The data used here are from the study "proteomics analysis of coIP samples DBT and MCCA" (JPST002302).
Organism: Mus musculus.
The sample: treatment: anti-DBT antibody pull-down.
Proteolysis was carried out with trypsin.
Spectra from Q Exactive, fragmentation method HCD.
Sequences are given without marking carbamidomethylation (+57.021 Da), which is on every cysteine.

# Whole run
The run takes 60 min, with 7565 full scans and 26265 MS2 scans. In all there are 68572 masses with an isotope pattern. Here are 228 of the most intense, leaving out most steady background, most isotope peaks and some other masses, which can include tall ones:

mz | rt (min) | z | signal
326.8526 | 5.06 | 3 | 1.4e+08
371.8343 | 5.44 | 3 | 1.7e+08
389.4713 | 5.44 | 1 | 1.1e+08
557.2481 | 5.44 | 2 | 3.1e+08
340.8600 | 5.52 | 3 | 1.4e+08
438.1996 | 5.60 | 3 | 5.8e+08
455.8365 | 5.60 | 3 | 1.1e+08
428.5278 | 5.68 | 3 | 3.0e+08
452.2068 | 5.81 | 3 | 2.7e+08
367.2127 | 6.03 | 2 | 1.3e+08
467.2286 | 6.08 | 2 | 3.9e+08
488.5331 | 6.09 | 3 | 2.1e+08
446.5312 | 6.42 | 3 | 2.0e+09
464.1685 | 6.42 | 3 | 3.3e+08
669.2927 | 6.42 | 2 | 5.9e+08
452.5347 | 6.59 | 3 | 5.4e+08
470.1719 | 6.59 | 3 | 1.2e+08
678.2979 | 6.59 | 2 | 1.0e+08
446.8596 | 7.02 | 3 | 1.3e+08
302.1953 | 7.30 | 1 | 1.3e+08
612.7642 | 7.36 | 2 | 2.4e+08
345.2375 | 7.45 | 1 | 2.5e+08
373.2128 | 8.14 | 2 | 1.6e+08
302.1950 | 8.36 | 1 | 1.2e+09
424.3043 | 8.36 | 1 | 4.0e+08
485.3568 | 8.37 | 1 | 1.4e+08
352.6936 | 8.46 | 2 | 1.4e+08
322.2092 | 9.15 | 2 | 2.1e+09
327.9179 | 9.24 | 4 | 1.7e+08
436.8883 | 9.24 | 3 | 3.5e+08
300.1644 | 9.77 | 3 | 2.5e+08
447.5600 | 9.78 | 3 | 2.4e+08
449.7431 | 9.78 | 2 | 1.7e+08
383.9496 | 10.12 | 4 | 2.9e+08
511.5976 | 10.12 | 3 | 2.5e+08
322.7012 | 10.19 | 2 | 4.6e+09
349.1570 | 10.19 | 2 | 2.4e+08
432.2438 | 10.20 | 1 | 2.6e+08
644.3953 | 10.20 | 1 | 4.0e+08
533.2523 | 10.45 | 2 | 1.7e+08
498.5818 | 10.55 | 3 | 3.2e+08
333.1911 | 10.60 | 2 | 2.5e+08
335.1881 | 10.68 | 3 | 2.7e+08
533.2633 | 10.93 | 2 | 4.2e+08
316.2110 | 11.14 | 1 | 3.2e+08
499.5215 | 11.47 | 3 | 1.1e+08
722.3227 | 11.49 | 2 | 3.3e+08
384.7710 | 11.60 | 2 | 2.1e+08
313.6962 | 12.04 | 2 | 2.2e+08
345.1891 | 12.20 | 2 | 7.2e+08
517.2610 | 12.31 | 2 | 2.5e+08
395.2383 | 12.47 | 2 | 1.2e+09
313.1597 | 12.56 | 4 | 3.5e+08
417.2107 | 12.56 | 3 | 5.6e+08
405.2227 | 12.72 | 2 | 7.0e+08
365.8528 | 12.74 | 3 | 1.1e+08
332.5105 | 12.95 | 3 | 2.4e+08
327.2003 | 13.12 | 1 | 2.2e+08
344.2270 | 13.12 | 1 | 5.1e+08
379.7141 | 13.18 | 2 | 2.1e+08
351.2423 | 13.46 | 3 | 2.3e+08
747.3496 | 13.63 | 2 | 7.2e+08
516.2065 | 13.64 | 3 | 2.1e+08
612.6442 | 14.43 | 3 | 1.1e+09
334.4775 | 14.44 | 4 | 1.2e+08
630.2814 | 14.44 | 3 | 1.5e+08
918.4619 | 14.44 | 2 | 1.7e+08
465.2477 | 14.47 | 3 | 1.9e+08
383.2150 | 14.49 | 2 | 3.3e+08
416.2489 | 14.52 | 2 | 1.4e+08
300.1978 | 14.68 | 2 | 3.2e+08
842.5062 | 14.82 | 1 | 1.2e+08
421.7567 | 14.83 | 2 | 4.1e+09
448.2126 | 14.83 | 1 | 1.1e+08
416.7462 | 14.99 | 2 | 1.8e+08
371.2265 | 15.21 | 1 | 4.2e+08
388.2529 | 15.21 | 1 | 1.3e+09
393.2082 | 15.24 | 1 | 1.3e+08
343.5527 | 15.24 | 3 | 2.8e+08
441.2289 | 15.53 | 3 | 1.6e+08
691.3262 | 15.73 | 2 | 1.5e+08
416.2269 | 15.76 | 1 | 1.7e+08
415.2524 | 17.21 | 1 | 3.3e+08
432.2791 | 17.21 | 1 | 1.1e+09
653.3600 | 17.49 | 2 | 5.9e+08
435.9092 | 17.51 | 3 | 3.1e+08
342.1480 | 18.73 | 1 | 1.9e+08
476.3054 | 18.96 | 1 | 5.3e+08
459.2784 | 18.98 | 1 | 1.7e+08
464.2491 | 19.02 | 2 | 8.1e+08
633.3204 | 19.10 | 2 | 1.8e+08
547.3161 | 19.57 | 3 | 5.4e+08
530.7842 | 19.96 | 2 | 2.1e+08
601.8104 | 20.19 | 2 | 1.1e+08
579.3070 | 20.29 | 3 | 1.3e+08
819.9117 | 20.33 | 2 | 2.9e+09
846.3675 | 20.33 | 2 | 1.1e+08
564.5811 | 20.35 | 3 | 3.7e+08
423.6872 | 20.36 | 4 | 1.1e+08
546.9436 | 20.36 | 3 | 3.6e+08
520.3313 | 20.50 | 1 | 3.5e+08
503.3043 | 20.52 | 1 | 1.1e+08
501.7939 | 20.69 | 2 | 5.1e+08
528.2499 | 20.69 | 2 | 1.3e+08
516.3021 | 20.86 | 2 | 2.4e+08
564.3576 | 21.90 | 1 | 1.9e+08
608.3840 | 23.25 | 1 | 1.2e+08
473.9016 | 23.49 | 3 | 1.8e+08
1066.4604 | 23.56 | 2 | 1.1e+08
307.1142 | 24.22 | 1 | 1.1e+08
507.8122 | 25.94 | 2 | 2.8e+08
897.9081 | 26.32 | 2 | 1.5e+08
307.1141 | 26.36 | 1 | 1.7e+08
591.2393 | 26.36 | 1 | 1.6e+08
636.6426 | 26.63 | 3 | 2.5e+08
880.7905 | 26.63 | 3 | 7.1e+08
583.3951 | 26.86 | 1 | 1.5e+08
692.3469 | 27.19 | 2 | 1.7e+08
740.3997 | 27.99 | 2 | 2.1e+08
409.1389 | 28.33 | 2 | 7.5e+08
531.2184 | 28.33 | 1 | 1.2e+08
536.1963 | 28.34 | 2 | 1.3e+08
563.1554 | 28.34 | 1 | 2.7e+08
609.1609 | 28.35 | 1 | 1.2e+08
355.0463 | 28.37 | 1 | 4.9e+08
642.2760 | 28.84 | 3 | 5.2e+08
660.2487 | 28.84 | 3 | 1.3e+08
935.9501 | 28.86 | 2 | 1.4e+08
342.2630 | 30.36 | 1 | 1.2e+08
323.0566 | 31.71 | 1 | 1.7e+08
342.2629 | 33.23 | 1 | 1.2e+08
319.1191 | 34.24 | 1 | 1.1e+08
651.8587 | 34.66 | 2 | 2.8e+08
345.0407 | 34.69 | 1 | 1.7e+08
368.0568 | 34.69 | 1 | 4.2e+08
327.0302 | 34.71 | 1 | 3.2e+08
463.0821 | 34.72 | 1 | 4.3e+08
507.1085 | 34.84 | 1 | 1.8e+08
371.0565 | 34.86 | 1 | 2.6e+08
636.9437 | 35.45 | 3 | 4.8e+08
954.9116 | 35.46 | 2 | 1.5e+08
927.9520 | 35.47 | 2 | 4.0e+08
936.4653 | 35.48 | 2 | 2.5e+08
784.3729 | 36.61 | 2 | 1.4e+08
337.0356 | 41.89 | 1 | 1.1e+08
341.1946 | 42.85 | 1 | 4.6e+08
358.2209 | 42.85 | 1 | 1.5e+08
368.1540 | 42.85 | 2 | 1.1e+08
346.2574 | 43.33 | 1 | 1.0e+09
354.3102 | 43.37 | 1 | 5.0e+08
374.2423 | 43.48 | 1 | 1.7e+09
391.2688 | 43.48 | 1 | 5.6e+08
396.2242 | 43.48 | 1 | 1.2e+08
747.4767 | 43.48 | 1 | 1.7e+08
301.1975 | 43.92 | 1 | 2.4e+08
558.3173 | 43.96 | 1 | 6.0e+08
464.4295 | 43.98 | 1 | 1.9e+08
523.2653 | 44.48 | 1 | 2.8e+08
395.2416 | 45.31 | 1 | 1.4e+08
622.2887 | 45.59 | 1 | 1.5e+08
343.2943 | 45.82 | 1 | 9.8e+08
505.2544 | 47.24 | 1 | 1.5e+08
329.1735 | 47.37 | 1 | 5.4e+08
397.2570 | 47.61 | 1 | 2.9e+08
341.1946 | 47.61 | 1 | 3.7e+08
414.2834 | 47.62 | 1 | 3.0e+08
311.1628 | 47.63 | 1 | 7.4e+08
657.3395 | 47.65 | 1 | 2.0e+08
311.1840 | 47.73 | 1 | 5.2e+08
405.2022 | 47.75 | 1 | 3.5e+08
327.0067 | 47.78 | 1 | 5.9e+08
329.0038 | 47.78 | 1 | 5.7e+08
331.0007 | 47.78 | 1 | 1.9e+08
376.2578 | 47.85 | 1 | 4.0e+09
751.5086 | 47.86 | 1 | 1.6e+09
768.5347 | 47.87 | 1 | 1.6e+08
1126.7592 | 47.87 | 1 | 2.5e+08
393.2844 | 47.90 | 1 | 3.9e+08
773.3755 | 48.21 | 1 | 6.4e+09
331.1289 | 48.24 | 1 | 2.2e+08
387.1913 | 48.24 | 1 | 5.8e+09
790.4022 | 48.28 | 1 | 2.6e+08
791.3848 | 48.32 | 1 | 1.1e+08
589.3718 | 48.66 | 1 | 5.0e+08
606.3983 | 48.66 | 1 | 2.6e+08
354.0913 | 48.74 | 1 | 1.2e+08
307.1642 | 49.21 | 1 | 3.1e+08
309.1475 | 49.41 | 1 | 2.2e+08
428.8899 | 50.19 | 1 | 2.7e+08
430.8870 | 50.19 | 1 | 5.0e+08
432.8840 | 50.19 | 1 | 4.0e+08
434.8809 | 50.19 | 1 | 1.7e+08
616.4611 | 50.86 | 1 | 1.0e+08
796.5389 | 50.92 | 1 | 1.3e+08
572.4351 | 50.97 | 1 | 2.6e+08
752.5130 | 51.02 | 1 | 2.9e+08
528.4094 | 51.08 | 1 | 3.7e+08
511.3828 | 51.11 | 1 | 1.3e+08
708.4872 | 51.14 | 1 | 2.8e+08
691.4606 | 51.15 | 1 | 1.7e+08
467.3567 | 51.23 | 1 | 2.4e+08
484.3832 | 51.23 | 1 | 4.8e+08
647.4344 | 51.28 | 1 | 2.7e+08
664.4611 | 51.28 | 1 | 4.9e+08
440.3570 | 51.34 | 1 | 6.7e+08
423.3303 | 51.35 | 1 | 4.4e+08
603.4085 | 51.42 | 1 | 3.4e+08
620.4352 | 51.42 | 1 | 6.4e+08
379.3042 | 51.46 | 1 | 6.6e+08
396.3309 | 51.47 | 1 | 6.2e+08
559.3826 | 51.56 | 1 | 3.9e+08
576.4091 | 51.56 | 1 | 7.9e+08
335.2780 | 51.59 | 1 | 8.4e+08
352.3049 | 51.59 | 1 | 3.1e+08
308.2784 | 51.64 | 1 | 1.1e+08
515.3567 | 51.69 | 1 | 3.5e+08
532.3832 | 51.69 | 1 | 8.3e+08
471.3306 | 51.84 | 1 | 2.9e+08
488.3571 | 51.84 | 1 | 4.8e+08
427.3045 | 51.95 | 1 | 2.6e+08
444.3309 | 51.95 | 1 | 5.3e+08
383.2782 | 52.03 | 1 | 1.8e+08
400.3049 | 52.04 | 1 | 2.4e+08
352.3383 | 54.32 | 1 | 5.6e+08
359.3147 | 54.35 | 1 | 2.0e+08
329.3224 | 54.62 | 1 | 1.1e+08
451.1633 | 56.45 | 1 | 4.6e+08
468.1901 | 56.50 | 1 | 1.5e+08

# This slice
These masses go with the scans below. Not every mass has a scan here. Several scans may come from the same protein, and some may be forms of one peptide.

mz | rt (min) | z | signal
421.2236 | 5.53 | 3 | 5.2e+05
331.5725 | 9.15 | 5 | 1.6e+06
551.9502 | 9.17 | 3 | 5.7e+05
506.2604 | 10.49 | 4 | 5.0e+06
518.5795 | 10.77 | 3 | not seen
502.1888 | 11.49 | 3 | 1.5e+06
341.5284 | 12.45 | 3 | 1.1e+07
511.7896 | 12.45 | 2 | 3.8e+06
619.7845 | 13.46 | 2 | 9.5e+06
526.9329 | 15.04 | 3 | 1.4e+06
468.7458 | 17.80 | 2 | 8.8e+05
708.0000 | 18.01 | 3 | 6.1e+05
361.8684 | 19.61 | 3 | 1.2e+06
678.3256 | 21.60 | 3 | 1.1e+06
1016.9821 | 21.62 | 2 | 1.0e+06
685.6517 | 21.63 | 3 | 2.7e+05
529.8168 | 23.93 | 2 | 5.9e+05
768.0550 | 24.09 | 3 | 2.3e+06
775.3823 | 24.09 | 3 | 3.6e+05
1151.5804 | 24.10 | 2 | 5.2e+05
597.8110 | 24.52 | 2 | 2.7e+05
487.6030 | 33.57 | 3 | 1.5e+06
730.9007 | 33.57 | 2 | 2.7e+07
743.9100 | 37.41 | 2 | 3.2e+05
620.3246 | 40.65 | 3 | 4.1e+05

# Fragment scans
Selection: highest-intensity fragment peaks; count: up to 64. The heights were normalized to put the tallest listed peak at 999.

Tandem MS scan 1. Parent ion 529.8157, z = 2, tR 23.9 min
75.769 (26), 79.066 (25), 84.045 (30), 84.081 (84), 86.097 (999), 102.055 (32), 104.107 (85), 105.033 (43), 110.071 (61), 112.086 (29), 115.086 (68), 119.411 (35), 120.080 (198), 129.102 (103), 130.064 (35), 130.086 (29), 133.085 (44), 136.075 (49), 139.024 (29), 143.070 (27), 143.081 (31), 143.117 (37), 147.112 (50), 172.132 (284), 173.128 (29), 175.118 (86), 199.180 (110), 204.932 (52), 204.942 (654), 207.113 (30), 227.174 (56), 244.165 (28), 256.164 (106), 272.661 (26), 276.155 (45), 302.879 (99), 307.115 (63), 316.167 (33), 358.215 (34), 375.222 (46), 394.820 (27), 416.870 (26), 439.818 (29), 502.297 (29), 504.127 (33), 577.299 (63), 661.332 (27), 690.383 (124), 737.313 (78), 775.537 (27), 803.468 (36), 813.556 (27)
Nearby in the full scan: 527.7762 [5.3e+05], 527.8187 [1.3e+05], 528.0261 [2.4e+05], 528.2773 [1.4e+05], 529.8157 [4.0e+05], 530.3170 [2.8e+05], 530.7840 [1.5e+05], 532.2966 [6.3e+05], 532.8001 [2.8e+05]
Peptide: AAIIIMAVEK (0.99)
From: E3 ubiquitin-protein ligase UBR5 (Ubr5, Q80TP3)
Peak labels: 147.112 = y(1) | 276.155 = y(2) | 375.222 = y(3) | 577.299 = y(5) | 690.383 = y(6) | 803.468 = y(7) | 143.081 = b(2) | 256.164 = b(3) | 129.102 = y(1)-H2O | 130.086 = y(1)-NH3 | 115.086 = a(2) | 316.167 = int. IMA | 358.215 = int. IIM | 84.045 = immonium E-H2O | 84.081 = immonium K-NH3 | 86.097 = immonium L/I | 102.055 = immonium E

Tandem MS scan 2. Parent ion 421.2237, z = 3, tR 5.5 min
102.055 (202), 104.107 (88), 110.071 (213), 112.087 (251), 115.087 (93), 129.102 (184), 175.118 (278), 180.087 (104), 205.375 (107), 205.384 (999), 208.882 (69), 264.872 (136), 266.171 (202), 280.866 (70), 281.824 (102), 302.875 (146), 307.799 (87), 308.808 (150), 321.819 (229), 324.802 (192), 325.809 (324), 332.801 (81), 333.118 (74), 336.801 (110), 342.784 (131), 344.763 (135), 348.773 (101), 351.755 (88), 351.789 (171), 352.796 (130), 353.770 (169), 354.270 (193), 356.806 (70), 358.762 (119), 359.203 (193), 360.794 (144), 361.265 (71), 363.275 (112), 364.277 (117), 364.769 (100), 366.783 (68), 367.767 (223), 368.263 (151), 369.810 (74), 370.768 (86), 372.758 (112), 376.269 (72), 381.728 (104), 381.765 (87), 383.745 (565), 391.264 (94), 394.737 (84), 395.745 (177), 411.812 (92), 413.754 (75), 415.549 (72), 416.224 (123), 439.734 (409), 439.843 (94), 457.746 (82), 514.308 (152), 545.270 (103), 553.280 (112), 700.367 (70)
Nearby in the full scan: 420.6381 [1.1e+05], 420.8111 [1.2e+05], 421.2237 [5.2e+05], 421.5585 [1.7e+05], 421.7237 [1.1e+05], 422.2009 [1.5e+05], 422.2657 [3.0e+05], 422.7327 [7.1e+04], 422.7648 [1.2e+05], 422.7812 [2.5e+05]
Peptide: RATSEGESLRR (0.90)
From: Striated muscle-specific serine/threonine-protein kinase (Speg, Q62407)
Peak labels: 175.118 = y(1) | 266.171 = y(4)++ | 359.203 = y(6)++ | 553.280 = y(10)++ | 416.224 = b(4) | 545.270 = b(5) | 514.308 = y(4)-NH3 | 700.367 = y(6)-NH3 | 415.549 = p-NH3+++ | 102.055 = immonium E | 112.087 = immonium R-NH3

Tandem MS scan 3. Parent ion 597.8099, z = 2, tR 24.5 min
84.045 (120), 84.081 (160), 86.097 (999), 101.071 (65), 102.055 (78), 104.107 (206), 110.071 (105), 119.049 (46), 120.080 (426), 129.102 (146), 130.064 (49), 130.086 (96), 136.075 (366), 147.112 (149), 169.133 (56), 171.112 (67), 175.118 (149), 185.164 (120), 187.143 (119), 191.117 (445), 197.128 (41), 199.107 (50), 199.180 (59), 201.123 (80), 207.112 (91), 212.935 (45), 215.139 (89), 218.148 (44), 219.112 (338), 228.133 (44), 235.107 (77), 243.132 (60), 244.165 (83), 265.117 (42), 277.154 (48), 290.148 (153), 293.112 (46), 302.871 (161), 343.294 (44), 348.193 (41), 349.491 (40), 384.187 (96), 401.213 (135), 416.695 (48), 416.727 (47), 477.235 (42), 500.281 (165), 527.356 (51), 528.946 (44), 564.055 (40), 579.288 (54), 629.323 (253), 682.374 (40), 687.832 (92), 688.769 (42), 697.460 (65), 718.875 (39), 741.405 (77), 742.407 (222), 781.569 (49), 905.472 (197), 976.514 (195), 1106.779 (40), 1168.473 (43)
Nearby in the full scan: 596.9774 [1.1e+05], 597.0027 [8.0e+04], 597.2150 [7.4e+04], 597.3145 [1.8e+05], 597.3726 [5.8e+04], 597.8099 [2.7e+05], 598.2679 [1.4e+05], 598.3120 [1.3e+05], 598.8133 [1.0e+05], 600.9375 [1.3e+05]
Peptide: AFAYLQ(deam)VPER (0.99)
From: Basement membrane-specific heparan sulfate proteoglycan core protein (Hspg2, Q05793)
Peak labels: 175.118 = y(1) | 401.213 = y(3) | 500.281 = y(4) | 629.323 = y(5) | 742.407 = y(6) | 905.472 = y(7) | 976.514 = y(8) | 219.112 = b(2) | 290.148 = b(3) | 384.187 = y(3)-NH3 | 191.117 = a(2) | 169.133 = int. VP-CO | 197.128 = int. VP | 207.112 = int. AY-CO | 215.139 = int. LQ(deam)-CO | 235.107 = int. AY | 243.132 = int. LQ(deam) | 277.154 = int. YL | 348.193 = int. AYL | 477.235 = int. AYLQ(deam) | 84.045 = immonium E-H2O | 86.097 = immonium L/I | 102.055 = immonium E | 120.080 = immonium F | 136.075 = immonium Y

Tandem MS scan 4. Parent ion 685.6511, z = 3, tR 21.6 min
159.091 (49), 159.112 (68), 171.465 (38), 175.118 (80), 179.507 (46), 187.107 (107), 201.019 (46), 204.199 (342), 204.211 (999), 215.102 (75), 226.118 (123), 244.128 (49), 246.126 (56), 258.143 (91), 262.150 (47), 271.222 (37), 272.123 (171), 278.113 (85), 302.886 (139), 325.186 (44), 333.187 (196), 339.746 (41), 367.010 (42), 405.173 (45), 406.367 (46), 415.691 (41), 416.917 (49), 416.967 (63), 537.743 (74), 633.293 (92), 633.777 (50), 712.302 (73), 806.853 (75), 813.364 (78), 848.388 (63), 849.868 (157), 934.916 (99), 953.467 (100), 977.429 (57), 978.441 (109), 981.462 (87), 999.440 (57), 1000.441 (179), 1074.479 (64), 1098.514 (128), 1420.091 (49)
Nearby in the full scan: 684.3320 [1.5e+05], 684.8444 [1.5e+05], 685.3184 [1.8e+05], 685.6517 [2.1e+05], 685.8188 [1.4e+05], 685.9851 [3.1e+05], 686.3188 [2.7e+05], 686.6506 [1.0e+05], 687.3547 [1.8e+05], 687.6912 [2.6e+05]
Peptide: VSGISMDVAVPENTGQDSAR plus a sodium ion in place of a proton (+21.982 Da), site not determined (0.90)
From: a variant or close relative of Basement membrane-specific heparan sulfate proteoglycan core protein (Hspg2, Q05793)
Peak labels: 175.118 = y(1) | 333.187 = y(3) | 633.293 = y(6) | 848.388 = y(8) | 977.429 = y(9) | 1074.479 = y(10) | 537.743 = y(10)++ | 849.868 = y(16)++ | 934.916 = y(18)++ | 978.441 = y(19)++ | 187.107 = b(2) | 244.128 = b(3) | 981.462 = b(10) | 415.691 = y(8)-H2O++ | 226.118 = b(3)-H2O | 159.112 = a(2) | 953.467 = a(10) | 258.143 = int. SGI

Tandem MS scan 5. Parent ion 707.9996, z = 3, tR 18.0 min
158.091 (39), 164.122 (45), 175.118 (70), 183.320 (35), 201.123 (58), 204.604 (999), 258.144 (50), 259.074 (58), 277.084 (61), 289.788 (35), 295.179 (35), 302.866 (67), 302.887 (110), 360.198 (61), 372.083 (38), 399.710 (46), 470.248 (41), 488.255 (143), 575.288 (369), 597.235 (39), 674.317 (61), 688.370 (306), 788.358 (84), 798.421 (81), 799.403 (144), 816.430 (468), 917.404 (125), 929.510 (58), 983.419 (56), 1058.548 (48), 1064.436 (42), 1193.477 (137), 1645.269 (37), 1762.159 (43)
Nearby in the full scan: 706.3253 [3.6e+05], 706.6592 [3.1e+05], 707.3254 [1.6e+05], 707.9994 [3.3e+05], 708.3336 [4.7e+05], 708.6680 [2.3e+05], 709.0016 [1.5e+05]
Peptide: KMEGDLNEM(ox)EIQLSQANR (0.99)
From: Myosin-6 (Myh6, Q02566)
Peak labels: 175.118 = y(1) | 360.198 = y(3) | 488.255 = y(4) | 575.288 = y(5) | 688.370 = y(6) | 816.430 = y(7) | 929.510 = y(8) | 1058.548 = y(9) | 674.317 = b(6) | 788.358 = b(7) | 917.404 = b(8) | 1064.436 = b(9) | 1193.477 = b(10) | 158.091 = y(1)-NH3 | 470.248 = y(4)-H2O | 798.421 = y(7)-H2O | 799.403 = y(7)-NH3 | 399.710 = y(7)-H2O++ | 201.123 = int. LS | 259.074 = int. EM(ox)-H2O | 277.084 = int. EM(ox)

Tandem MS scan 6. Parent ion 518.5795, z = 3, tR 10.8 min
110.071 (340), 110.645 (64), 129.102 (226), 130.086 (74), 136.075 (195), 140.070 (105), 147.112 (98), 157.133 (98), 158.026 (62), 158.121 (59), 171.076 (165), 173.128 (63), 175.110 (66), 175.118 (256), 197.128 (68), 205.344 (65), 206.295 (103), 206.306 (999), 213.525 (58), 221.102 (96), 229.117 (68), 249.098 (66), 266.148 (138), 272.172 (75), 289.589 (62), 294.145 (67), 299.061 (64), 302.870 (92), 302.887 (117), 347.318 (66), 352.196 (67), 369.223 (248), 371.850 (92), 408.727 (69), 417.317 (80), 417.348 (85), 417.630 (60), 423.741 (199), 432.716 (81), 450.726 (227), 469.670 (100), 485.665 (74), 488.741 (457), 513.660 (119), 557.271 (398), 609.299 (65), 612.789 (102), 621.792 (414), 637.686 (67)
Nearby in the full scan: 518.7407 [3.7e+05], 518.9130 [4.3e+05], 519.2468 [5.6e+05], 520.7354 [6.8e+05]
Peptide: (pyro)-QTVEHCQYRPPR (0.99)
From: E3 ubiquitin-protein ligase UBR5 (Ubr5, Q80TP3)
Peak labels: 175.118 = y(1) | 272.172 = y(2) | 369.223 = y(3) | 408.727 = y(6)++ | 488.741 = y(7)++ | 557.271 = y(8)++ | 621.792 = y(9)++ | 352.196 = y(3)-NH3 | 612.789 = y(9)-H2O++ | 294.145 = b(3)-H2O | 110.071 = immonium H | 136.075 = immonium Y

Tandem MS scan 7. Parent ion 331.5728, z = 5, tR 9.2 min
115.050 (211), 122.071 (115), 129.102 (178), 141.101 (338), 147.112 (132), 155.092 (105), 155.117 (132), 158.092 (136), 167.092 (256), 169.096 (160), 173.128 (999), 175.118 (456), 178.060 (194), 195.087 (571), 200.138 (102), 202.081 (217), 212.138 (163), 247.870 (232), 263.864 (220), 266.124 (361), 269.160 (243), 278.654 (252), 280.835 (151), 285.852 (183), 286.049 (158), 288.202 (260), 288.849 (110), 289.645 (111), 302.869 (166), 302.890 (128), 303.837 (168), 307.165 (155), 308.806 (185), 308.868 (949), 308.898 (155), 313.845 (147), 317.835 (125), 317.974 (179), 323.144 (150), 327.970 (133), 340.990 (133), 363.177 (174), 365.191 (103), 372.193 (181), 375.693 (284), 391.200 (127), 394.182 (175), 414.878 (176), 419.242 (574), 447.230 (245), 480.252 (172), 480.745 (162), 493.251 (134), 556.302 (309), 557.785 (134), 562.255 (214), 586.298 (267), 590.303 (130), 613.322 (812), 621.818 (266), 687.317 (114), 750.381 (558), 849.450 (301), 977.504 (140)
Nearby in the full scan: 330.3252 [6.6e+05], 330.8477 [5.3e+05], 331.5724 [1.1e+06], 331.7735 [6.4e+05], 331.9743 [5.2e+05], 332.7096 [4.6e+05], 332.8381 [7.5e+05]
Peptide: GGSLPAGHQVHGHMLR (0.99)
From: Basement membrane-specific heparan sulfate proteoglycan core protein (Hspg2, Q05793)
Peak labels: 175.118 = y(1) | 288.202 = y(2) | 419.242 = y(3) | 556.302 = y(4) | 278.654 = y(4)++ | 613.322 = y(5) | 307.165 = y(5)++ | 750.381 = y(6) | 375.693 = y(6)++ | 849.450 = y(7) | 977.504 = y(8) | 557.785 = y(9)++ | 372.193 = y(9)+++ | 586.298 = y(10)++ | 391.200 = y(10)+++ | 621.818 = y(11)++ | 414.878 = y(11)+++ | 447.230 = y(12)+++ | 115.050 = b(2) | 202.081 = b(3) | 158.092 = y(1)-NH3 | 480.745 = y(8)-NH3++ | 327.970 = p-H2O^5 | 141.101 = int. PA-CO | 167.092 = int. GH-CO | 169.096 = int. PA | 195.087 = int. GH | 266.124 = int. HQ | 323.144 = int. GHQ | 363.177 = int. PAGH | 365.191 = int. HQV | 394.182 = int. AGHQ | 590.303 = int. PAGHQV

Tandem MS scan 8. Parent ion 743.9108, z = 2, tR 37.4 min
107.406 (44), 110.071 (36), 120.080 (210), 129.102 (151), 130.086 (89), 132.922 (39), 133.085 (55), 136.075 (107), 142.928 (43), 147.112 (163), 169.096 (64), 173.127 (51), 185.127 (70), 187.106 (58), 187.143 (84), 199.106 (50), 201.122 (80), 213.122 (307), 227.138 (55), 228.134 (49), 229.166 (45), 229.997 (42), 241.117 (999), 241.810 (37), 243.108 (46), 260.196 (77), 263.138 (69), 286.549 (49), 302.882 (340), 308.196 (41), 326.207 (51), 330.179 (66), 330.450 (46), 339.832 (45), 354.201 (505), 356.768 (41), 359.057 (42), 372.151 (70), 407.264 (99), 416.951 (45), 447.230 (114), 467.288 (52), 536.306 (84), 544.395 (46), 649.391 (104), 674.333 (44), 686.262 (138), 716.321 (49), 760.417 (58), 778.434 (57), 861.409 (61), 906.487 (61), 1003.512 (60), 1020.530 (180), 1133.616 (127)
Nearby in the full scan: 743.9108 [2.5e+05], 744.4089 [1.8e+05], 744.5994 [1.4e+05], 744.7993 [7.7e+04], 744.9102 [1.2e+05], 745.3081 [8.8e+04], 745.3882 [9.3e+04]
Peptide: (+26)-VDLLNQEIEFLK (0.90)
From: Keratin, type II cytoskeletal 2 epidermal (KRT2, P35908, Homo sapiens) (or a close relative), a common contaminant
Peak labels: 147.112 = y(1) | 260.196 = y(2) | 407.264 = y(3) | 536.306 = y(4) | 649.391 = y(5) | 778.434 = y(6) | 906.487 = y(7) | 1020.530 = y(8) | 1133.616 = y(9) | 241.117 = b(2) | 354.201 = b(3) | 467.288 = b(4) | 129.102 = y(1)-H2O | 130.086 = y(1)-NH3 | 760.417 = y(6)-H2O | 1003.512 = y(8)-NH3 | 213.122 = a(2) | 326.207 = a(3) | 228.134 = int. LN | 243.108 = int. NQ | 372.151 = int. NQE | 120.080 = immonium F

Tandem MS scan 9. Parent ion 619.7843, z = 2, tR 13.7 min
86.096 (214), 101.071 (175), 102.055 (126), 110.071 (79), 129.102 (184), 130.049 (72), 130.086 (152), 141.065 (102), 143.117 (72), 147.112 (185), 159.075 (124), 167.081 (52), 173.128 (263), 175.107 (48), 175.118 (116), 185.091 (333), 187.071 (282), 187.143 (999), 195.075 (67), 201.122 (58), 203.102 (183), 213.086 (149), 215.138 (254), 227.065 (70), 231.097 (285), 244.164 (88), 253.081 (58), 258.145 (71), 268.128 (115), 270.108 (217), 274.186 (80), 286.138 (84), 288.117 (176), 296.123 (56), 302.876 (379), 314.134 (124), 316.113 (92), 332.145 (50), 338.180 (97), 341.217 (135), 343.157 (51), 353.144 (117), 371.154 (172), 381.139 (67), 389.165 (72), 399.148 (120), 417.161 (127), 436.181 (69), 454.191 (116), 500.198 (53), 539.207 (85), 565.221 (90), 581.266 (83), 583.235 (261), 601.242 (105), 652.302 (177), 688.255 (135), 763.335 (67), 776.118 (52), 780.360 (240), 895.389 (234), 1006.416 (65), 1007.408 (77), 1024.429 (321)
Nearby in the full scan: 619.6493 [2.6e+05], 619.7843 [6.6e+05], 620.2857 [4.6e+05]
Peptide: TLEDQANEYR (0.99)
From: Myosin-6 (Myh6, Q02566)
Peak labels: 175.118 = y(1) | 338.180 = y(2) | 581.266 = y(4) | 652.302 = y(5) | 780.360 = y(6) | 895.389 = y(7) | 1024.429 = y(8) | 215.138 = b(2) | 763.335 = y(6)-NH3 | 1006.416 = y(8)-H2O | 1007.408 = y(8)-NH3 | 187.143 = a(2) | 86.096 = immonium L/I | 101.071 = immonium Q | 102.055 = immonium E

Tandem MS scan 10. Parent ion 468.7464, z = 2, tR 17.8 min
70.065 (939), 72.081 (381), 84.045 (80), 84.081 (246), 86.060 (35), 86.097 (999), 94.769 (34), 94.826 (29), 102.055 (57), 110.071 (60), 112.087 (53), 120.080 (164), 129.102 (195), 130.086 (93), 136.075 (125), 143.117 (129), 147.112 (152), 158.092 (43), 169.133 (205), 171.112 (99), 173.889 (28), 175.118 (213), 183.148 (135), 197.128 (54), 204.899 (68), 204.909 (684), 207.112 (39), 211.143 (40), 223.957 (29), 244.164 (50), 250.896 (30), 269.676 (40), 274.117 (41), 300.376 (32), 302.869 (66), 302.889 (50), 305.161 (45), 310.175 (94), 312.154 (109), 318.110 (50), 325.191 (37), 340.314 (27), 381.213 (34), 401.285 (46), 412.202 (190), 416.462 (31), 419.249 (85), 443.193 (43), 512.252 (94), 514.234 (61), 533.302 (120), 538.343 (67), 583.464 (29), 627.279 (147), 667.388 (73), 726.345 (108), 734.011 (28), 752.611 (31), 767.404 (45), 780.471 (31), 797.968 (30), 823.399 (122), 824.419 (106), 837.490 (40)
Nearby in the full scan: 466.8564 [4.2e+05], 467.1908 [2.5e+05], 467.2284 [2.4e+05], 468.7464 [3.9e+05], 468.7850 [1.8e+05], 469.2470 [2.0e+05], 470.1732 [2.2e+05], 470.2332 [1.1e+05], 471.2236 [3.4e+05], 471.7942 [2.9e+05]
Peptide: LPVDMAYK (0.99)
From: Desmoplakin (Dsp, E9Q557)
Peak labels: 147.112 = y(1) | 310.175 = y(2) | 381.213 = y(3) | 512.252 = y(4) | 627.279 = y(5) | 726.345 = y(6) | 823.399 = y(7) | 412.202 = y(7)++ | 211.143 = b(2) | 129.102 = y(1)-H2O | 130.086 = y(1)-NH3 | 183.148 = a(2) | 169.133 = int. PV-CO | 197.128 = int. PV | 312.154 = int. PVD | 318.110 = int. DMA | 443.193 = int. PVDM | 514.234 = int. PVDMA | 70.065 = immonium P | 72.081 = immonium V | 84.081 = immonium K-NH3 | 86.097 = immonium L/I | 136.075 = immonium Y

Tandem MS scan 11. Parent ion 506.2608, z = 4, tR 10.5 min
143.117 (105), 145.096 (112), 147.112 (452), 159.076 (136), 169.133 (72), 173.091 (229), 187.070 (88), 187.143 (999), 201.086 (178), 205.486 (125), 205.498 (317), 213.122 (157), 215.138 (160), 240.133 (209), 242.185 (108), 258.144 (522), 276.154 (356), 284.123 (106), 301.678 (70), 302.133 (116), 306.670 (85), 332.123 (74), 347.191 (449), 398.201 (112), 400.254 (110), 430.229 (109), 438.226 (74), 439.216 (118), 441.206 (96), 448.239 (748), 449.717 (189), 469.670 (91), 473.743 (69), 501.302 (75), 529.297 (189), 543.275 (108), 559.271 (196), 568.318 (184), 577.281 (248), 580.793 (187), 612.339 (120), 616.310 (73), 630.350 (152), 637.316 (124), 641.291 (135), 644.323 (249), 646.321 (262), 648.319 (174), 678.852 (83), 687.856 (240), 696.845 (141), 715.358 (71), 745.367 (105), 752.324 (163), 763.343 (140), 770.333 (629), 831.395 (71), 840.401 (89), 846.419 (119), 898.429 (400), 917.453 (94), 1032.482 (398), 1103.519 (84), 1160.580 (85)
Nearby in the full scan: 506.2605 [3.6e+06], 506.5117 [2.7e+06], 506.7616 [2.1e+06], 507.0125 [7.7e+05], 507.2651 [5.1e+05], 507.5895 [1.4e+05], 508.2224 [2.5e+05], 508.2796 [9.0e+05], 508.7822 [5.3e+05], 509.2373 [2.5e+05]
Peptide: TLKWETTTKAVDAETAEK (0.75); else another sequence or form (0.25)
Peak labels: 147.112 = y(1) | 276.154 = y(2) | 347.191 = y(3) | 448.239 = y(4) | 577.281 = y(5) | 648.319 = y(6) | 763.343 = y(7) | 840.401 = y(15)++ | 215.138 = b(2) | 630.350 = b(11)++ | 258.144 = y(2)-H2O | 430.229 = y(4)-H2O | 559.271 = y(5)-H2O | 831.395 = y(15)-H2O++ | 187.143 = a(2) | 145.096 = int. TA-CO | 159.076 = int. DA-CO | 173.091 = int. TA | 187.070 = int. DA | 201.086 = int. AE | 242.185 = int. LK | 284.123 = int. AET-H2O | 302.133 = int. AET | 400.254 = int. TKAV

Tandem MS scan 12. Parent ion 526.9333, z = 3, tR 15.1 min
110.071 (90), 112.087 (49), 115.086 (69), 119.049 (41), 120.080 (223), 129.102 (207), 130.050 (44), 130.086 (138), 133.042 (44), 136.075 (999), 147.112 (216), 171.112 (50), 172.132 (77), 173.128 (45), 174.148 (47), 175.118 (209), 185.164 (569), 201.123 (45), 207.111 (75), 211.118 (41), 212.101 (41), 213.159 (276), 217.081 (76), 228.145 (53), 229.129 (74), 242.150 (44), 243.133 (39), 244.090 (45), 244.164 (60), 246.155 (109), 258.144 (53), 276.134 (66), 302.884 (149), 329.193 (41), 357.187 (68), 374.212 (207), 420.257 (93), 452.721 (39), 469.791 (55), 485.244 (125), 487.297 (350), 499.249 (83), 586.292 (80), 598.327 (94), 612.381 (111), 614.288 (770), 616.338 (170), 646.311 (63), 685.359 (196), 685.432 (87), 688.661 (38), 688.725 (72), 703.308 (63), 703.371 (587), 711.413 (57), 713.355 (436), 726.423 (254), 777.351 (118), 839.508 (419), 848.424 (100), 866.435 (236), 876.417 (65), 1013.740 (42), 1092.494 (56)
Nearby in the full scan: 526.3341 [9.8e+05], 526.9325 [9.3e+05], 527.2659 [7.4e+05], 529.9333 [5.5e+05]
Peptide: ARQEEVYSELQAR (0.99)
From: Plectin (Plec, Q9QXS1)
Peak labels: 175.118 = y(1) | 246.155 = y(2) | 374.212 = y(3) | 487.297 = y(4) | 616.338 = y(5) | 703.371 = y(6) | 866.435 = y(7) | 228.145 = b(2) | 485.244 = b(4) | 614.288 = b(5) | 713.355 = b(6) | 876.417 = b(7) | 1092.494 = b(9) | 229.129 = y(2)-NH3 | 598.327 = y(5)-H2O | 685.359 = y(6)-H2O | 848.424 = y(7)-H2O | 211.118 = b(2)-NH3 | 586.292 = a(5) | 217.081 = int. SE | 242.150 = int. LQ | 243.133 = int. EL | 112.087 = immonium R-NH3 | 136.075 = immonium Y

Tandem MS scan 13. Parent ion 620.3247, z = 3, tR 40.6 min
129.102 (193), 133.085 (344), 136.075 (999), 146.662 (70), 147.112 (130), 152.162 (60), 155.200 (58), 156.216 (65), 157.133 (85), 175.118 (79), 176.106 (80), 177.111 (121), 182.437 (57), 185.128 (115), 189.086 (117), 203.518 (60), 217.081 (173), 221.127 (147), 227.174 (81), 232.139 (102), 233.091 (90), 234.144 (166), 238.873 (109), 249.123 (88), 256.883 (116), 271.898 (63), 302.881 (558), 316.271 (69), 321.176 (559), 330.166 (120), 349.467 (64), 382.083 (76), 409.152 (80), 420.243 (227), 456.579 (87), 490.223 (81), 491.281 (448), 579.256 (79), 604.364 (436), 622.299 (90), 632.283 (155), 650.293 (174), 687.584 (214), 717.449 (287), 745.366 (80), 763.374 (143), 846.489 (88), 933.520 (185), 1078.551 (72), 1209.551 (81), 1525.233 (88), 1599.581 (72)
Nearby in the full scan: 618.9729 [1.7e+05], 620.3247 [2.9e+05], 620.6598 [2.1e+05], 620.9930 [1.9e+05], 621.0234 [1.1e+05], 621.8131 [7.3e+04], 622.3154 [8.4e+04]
Peptide: FTCIGALYSELLAVSSK (0.99)
From: E3 ubiquitin-protein ligase UBR5 (Ubr5, Q80TP3)
Peak labels: 147.112 = y(1) | 234.144 = y(2) | 321.176 = y(3) | 420.243 = y(4) | 491.281 = y(5) | 604.364 = y(6) | 717.449 = y(7) | 846.489 = y(8) | 933.520 = y(9) | 249.123 = b(2) | 409.152 = b(3) | 579.256 = b(5) | 650.293 = b(6) | 763.374 = b(7) | 129.102 = y(1)-H2O | 632.283 = b(6)-H2O | 745.366 = b(7)-H2O | 221.127 = a(2) | 622.299 = a(6) | 157.133 = int. AL-CO | 185.128 = int. AL | 189.086 = int. SE-CO | 217.081 = int. SE | 227.174 = int. LL | 330.166 = int. SEL | 136.075 = immonium Y

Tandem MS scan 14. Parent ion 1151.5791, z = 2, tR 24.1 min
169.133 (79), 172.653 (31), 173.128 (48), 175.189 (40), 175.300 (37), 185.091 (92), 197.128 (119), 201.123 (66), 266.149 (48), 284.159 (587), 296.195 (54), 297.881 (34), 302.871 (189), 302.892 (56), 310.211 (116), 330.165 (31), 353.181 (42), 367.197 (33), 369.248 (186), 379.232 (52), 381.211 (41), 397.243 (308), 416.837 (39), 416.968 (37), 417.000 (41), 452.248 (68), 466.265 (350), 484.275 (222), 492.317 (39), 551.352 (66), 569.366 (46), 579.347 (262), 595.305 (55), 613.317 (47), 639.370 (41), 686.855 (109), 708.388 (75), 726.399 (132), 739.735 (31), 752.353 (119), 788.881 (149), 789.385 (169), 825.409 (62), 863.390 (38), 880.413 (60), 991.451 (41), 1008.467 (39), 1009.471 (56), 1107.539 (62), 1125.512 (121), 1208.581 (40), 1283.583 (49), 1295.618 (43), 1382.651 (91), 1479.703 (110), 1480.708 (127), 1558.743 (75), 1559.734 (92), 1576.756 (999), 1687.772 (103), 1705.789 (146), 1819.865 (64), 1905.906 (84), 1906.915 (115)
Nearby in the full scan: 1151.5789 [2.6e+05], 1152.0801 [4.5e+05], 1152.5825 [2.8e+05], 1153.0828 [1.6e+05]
Peptide: SPVISIEPPSSTVQQGQDASFK (0.99)
From: Basement membrane-specific heparan sulfate proteoglycan core protein (Hspg2, Q05793)
Peak labels: 381.211 = y(3) | 452.248 = y(4) | 752.353 = y(7) | 880.413 = y(8) | 1008.467 = y(9) | 1107.539 = y(10) | 1208.581 = y(11) | 1295.618 = y(12) | 1382.651 = y(13) | 1479.703 = y(14) | 1576.756 = y(15) | 788.881 = y(15)++ | 1705.789 = y(16) | 1905.906 = y(18) | 185.091 = b(2) | 284.159 = b(3) | 397.243 = b(4) | 484.275 = b(5) | 726.399 = b(7) | 863.390 = y(8)-NH3 | 991.451 = y(9)-NH3 | 1558.743 = y(15)-H2O | 1559.734 = y(15)-NH3 | 1687.772 = y(16)-H2O | 266.149 = b(3)-H2O | 379.232 = b(4)-H2O | 466.265 = b(5)-H2O | 579.347 = b(6)-H2O | 708.388 = b(7)-H2O | 369.248 = a(4) | 169.133 = int. PV-CO | 173.128 = int. IS-CO | 197.128 = int. PV | 201.123 = int. IS | 310.211 = int. PVI | 330.165 = int. SIE | 639.370 = int. PVISIE | 789.385 = y(15)++ 13C | 1480.708 = y(14) 13C | 1906.915 = y(18) 13C

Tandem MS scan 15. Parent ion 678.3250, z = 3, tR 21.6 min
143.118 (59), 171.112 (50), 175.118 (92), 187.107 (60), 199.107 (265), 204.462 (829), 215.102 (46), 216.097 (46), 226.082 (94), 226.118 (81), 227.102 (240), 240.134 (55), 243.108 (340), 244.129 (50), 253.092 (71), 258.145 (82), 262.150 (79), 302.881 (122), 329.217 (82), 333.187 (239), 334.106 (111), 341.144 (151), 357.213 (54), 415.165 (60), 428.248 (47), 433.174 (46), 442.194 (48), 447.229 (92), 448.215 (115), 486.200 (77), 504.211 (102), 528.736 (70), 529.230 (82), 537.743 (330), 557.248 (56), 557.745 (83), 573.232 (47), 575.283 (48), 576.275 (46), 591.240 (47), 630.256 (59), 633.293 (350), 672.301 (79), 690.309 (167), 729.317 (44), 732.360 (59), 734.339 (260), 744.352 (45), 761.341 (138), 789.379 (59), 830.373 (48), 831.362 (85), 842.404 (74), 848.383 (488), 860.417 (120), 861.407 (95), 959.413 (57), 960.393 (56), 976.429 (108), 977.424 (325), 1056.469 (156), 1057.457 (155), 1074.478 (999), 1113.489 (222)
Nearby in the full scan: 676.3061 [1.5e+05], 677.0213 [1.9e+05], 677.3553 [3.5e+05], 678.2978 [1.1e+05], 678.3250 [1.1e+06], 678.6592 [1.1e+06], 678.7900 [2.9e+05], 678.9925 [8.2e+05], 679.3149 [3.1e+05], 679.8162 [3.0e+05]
Against scan 4, the neutral mass is about 21.98 Da lighter. Recurring here: scan 4's b(3), y(1), y(3), y(6), y(8), y(9), y(10) and y(10)++.
Peptide: VSGISMDVAVPENTGQDSAR (0.99)
From: a variant or close relative of Basement membrane-specific heparan sulfate proteoglycan core protein (Hspg2, Q05793)
Peak labels: 175.118 = y(1) | 333.187 = y(3) | 448.215 = y(4) | 576.275 = y(5) | 633.293 = y(6) | 734.339 = y(7) | 848.383 = y(8) | 977.424 = y(9) | 1074.478 = y(10) | 537.743 = y(10)++ | 187.107 = b(2) | 244.129 = b(3) | 357.213 = b(4) | 575.283 = b(6) | 690.309 = b(7) | 789.379 = b(8) | 860.417 = b(9) | 216.097 = y(4)-NH3++ | 830.373 = y(8)-H2O | 831.362 = y(8)-NH3 | 959.413 = y(9)-H2O | 960.393 = y(9)-NH3 | 1056.469 = y(10)-H2O | 1057.457 = y(10)-NH3 | 528.736 = y(10)-H2O++ | 529.230 = y(10)-NH3++ | 226.118 = b(3)-H2O | 672.301 = b(7)-H2O | 842.404 = b(9)-H2O | 329.217 = a(4) | 143.118 = int. GI-CO | 171.112 = int. GI | 199.107 = int. PE-CO | 215.102 = int. DV | 227.102 = int. PE | 240.134 = int. SGI-H2O | 258.145 = int. SGI | 334.106 = int. SMD | 341.144 = int. PEN | 433.174 = int. SMDV | 442.194 = int. PENT

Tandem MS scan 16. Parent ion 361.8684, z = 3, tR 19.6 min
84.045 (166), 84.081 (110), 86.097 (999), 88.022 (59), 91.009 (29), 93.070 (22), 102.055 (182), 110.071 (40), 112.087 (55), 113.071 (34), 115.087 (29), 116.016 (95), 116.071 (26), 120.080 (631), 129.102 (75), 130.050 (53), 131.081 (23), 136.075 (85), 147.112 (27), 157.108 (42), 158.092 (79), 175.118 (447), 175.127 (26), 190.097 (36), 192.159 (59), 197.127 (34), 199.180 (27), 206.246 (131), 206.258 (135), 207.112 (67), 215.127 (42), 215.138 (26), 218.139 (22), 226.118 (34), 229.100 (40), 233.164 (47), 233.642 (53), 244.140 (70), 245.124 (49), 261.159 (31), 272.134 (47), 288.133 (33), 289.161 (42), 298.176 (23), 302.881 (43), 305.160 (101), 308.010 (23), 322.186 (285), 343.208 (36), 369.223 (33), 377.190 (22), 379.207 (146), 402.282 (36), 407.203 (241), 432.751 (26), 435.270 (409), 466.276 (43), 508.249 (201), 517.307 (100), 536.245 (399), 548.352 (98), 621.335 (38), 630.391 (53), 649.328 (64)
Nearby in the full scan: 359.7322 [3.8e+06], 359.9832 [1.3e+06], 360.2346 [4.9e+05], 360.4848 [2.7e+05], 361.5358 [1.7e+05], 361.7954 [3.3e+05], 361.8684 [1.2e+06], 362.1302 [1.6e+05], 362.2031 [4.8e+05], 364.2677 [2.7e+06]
Peptide: RSYEIIFR (0.99)
From: Basement membrane-specific heparan sulfate proteoglycan core protein (Hspg2, Q05793)
Peak labels: 175.118 = y(1) | 322.186 = y(2) | 435.270 = y(3) | 218.139 = y(3)++ | 548.352 = y(4) | 244.140 = b(2) | 407.203 = b(3) | 536.245 = b(4) | 649.328 = b(5) | 157.108 = y(1)-H2O | 158.092 = y(1)-NH3 | 305.160 = y(2)-NH3 | 379.207 = a(3) | 508.249 = a(4) | 621.335 = a(5) | 233.164 = int. IF-CO | 261.159 = int. IF | 84.045 = immonium E-H2O | 86.097 = immonium L/I | 102.055 = immonium E | 112.087 = immonium R-NH3 | 120.080 = immonium F | 136.075 = immonium Y

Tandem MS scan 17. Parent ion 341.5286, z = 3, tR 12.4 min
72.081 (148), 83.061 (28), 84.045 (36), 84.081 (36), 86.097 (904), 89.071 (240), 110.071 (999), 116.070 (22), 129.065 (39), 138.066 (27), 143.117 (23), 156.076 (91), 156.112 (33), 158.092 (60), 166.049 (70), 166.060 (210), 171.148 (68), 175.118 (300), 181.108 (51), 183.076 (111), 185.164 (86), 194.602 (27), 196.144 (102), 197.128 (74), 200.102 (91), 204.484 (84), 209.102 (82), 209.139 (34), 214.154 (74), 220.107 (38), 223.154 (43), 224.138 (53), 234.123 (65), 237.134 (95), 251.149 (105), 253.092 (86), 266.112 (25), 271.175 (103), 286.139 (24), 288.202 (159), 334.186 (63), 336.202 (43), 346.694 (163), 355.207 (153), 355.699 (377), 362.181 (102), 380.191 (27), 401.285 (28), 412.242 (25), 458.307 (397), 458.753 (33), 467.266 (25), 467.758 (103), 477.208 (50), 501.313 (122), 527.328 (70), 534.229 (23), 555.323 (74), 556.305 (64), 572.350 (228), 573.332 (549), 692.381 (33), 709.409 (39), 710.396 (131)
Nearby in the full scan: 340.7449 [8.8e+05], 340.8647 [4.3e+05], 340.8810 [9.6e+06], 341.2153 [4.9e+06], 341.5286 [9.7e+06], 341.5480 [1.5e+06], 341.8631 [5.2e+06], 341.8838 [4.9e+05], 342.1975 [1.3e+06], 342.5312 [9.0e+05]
Peptide: AQIHN(deam)GILR (0.99)
From: Basement membrane-specific heparan sulfate proteoglycan core protein (Hspg2, Q05793)
Peak labels: 175.118 = y(1) | 288.202 = y(2) | 401.285 = y(3) | 458.307 = y(4) | 573.332 = y(5) | 710.396 = y(6) | 355.699 = y(6)++ | 412.242 = y(7)++ | 200.102 = b(2) | 158.092 = y(1)-NH3 | 271.175 = y(2)-NH3 | 556.305 = y(5)-NH3 | 467.758 = y(8)-NH3++ | 183.076 = b(2)-NH3 | 223.154 = int. IH-CO | 251.149 = int. IH | 253.092 = int. HN(deam) | 286.139 = int. N(deam)GI | 84.045 = immonium Q-NH3 | 86.097 = immonium L/I | 110.071 = immonium H

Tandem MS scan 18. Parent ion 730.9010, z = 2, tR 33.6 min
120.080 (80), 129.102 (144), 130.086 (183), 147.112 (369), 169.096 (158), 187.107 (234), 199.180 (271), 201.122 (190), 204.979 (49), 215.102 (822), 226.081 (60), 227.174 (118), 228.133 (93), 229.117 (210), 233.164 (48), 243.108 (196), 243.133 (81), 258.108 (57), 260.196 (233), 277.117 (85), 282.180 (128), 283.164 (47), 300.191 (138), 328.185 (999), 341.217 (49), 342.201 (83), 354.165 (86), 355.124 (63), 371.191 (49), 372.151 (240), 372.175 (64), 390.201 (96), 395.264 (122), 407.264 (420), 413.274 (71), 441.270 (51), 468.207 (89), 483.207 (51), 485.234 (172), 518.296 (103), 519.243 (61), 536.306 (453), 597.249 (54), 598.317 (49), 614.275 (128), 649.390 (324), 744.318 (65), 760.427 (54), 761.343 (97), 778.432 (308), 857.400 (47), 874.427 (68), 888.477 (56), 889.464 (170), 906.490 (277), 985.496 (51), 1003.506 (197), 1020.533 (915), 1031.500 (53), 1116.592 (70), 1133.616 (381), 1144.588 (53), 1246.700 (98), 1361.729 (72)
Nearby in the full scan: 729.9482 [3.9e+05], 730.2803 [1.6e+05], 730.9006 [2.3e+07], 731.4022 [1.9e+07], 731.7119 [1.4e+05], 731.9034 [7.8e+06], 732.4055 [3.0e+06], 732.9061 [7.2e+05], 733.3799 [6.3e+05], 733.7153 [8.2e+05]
Relative to scan 8, the neutral mass is about 26.02 Da lighter. The peaks in common include scan 8's y(2), y(3), y(4), y(5), y(6), y(7), y(8) and y(9). Shifted by that mass: that scan's b(2) to 215.102, b(3) to 328.185, b(4) to 441.270.
Peptide: VDLLNQEIEFLK (0.99)
From: Keratin, type II cytoskeletal 2 epidermal (KRT2, P35908, Homo sapiens) (or a close relative), a common contaminant
Peak labels: 147.112 = y(1) | 260.196 = y(2) | 407.264 = y(3) | 536.306 = y(4) | 649.390 = y(5) | 778.432 = y(6) | 906.490 = y(7) | 1020.533 = y(8) | 1133.616 = y(9) | 1246.700 = y(10) | 1361.729 = y(11) | 215.102 = b(2) | 328.185 = b(3) | 441.270 = b(4) | 129.102 = y(1)-H2O | 130.086 = y(1)-NH3 | 518.296 = y(4)-H2O | 760.427 = y(6)-H2O | 888.477 = y(7)-H2O | 889.464 = y(7)-NH3 | 1003.506 = y(8)-NH3 | 1116.592 = y(9)-NH3 | 187.107 = a(2) | 300.191 = a(3) | 413.274 = a(4) | 199.180 = int. LL-CO | 201.122 = int. DL-CO | 227.174 = int. LL | 228.133 = int. LN | 229.117 = int. DL | 243.108 = int. NQ | 243.133 = int. EI | 258.108 = int. QE | 277.117 = int. EF | 341.217 = int. LLN | 342.201 = int. DLL | 354.165 = int. EIE-H2O | 371.191 = int. QEI | 372.151 = int. NQE | 372.175 = int. EIE | 390.201 = int. IEF | 485.234 = int. LNQE | 519.243 = int. EIEF | 120.080 = immonium F

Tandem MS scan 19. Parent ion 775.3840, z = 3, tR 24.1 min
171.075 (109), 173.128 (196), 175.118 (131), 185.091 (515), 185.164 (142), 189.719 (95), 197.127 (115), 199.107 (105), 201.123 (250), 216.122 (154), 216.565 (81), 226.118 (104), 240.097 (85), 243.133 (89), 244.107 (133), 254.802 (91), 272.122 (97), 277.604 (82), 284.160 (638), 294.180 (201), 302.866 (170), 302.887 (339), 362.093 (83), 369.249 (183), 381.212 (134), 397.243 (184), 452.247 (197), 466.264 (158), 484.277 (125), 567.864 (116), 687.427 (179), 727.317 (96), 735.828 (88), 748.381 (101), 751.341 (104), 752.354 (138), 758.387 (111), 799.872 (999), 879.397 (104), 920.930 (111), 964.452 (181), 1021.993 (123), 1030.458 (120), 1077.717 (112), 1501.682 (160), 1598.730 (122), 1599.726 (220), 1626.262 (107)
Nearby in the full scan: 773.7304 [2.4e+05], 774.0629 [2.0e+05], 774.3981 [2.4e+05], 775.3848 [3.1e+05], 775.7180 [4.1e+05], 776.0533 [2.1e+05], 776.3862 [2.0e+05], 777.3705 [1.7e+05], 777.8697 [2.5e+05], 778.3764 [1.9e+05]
Peptide: SPVISIEPPSSTVQQGQDASFK and a sodium ion in place of a proton (+21.982 Da), position not fixed by the fragments (0.40); else another sequence or form (0.60)
From: Basement membrane-specific heparan sulfate proteoglycan core protein (Hspg2, Q05793), if the peptide is right
Peak labels: 294.180 = y(2) | 381.212 = y(3) | 452.247 = y(4) | 1030.458 = y(9) | 1501.682 = y(14) | 751.341 = y(14)++ | 1598.730 = y(15) | 799.872 = y(15)++ | 920.930 = y(17)++ | 964.452 = y(18)++ | 185.091 = b(2) | 284.160 = b(3) | 397.243 = b(4) | 484.277 = b(5) | 466.264 = b(5)-H2O | 369.249 = a(4) | 173.128 = int. IS-CO | 197.127 = int. PV | 201.123 = int. IS | 243.133 = int. IE | 272.122 = int. PSS | 1599.726 = y(15) 13C

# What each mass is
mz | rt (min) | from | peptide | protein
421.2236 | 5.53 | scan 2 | RATSEGESLRR | Speg
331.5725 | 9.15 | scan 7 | GGSLPAGHQVHGHMLR | Hspg2
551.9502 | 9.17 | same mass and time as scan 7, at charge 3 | GGSLPAGHQVHGHMLR | Hspg2
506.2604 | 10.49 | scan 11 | TLKWETTTKAVDAETAEK (uncertain) | -
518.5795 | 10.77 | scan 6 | (pyro)-QTVEHCQYRPPR | Ubr5
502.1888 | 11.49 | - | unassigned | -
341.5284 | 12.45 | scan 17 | AQIHN(deam)GILR | Hspg2
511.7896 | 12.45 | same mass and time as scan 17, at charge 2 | AQIHN(deam)GILR | Hspg2
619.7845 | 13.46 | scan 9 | TLEDQANEYR | Myh6
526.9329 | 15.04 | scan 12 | ARQEEVYSELQAR | Plec
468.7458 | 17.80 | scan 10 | LPVDMAYK | Dsp
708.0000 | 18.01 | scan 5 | KMEGDLNEM(ox)EIQLSQANR | Myh6
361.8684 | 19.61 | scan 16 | RSYEIIFR | Hspg2
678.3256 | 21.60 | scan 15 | VSGISMDVAVPENTGQDSAR | a variant or close relative of Hspg2
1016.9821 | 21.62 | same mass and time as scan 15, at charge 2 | VSGISMDVAVPENTGQDSAR | a variant or close relative of Hspg2
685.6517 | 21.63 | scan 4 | VSGISMDVAVPENTGQDSAR with a sodium ion in place of a proton (+21.982 Da) (unlocalised) | a variant or close relative of Hspg2
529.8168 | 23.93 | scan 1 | AAIIIMAVEK | Ubr5
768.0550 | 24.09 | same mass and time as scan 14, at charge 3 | SPVISIEPPSSTVQQGQDASFK | Hspg2
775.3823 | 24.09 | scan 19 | SPVISIEPPSSTVQQGQDASFK and a sodium ion in place of a proton (+21.982 Da), position not fixed by the fragments (only a guess) | Hspg2, if the peptide is right
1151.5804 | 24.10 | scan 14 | SPVISIEPPSSTVQQGQDASFK | Hspg2
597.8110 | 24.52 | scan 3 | AFAYLQ(deam)VPER | Hspg2
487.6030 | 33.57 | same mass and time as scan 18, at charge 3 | VDLLNQEIEFLK | KRT2 of Homo sapiens (or a close relative), a contaminant
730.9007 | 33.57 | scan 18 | VDLLNQEIEFLK | KRT2 of Homo sapiens (or a close relative), a contaminant
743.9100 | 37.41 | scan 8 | (+26)-VDLLNQEIEFLK | KRT2 of Homo sapiens (or a close relative), a contaminant
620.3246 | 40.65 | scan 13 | FTCIGALYSELLAVSSK | Ubr5

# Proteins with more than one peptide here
- Scans 1, 6 and 13: 3 peptides of E3 ubiquitin-protein ligase UBR5 (Ubr5, Q80TP3). These scans cover residues 365-381, 858-867 and 1280-1291 of its 2792 residues.
- Scans 3, 4, 7, 14, 15, 16 and 17: 6 peptides of Basement membrane-specific heparan sulfate proteoglycan core protein (Hspg2, Q05793) or of its close relatives. Scan 19 may belong here too.
- Scans 5 and 9: 2 peptides of Myosin-6 (Myh6, Q02566). These scans cover residues 1253-1262 and 1619-1636 of its 1938 residues.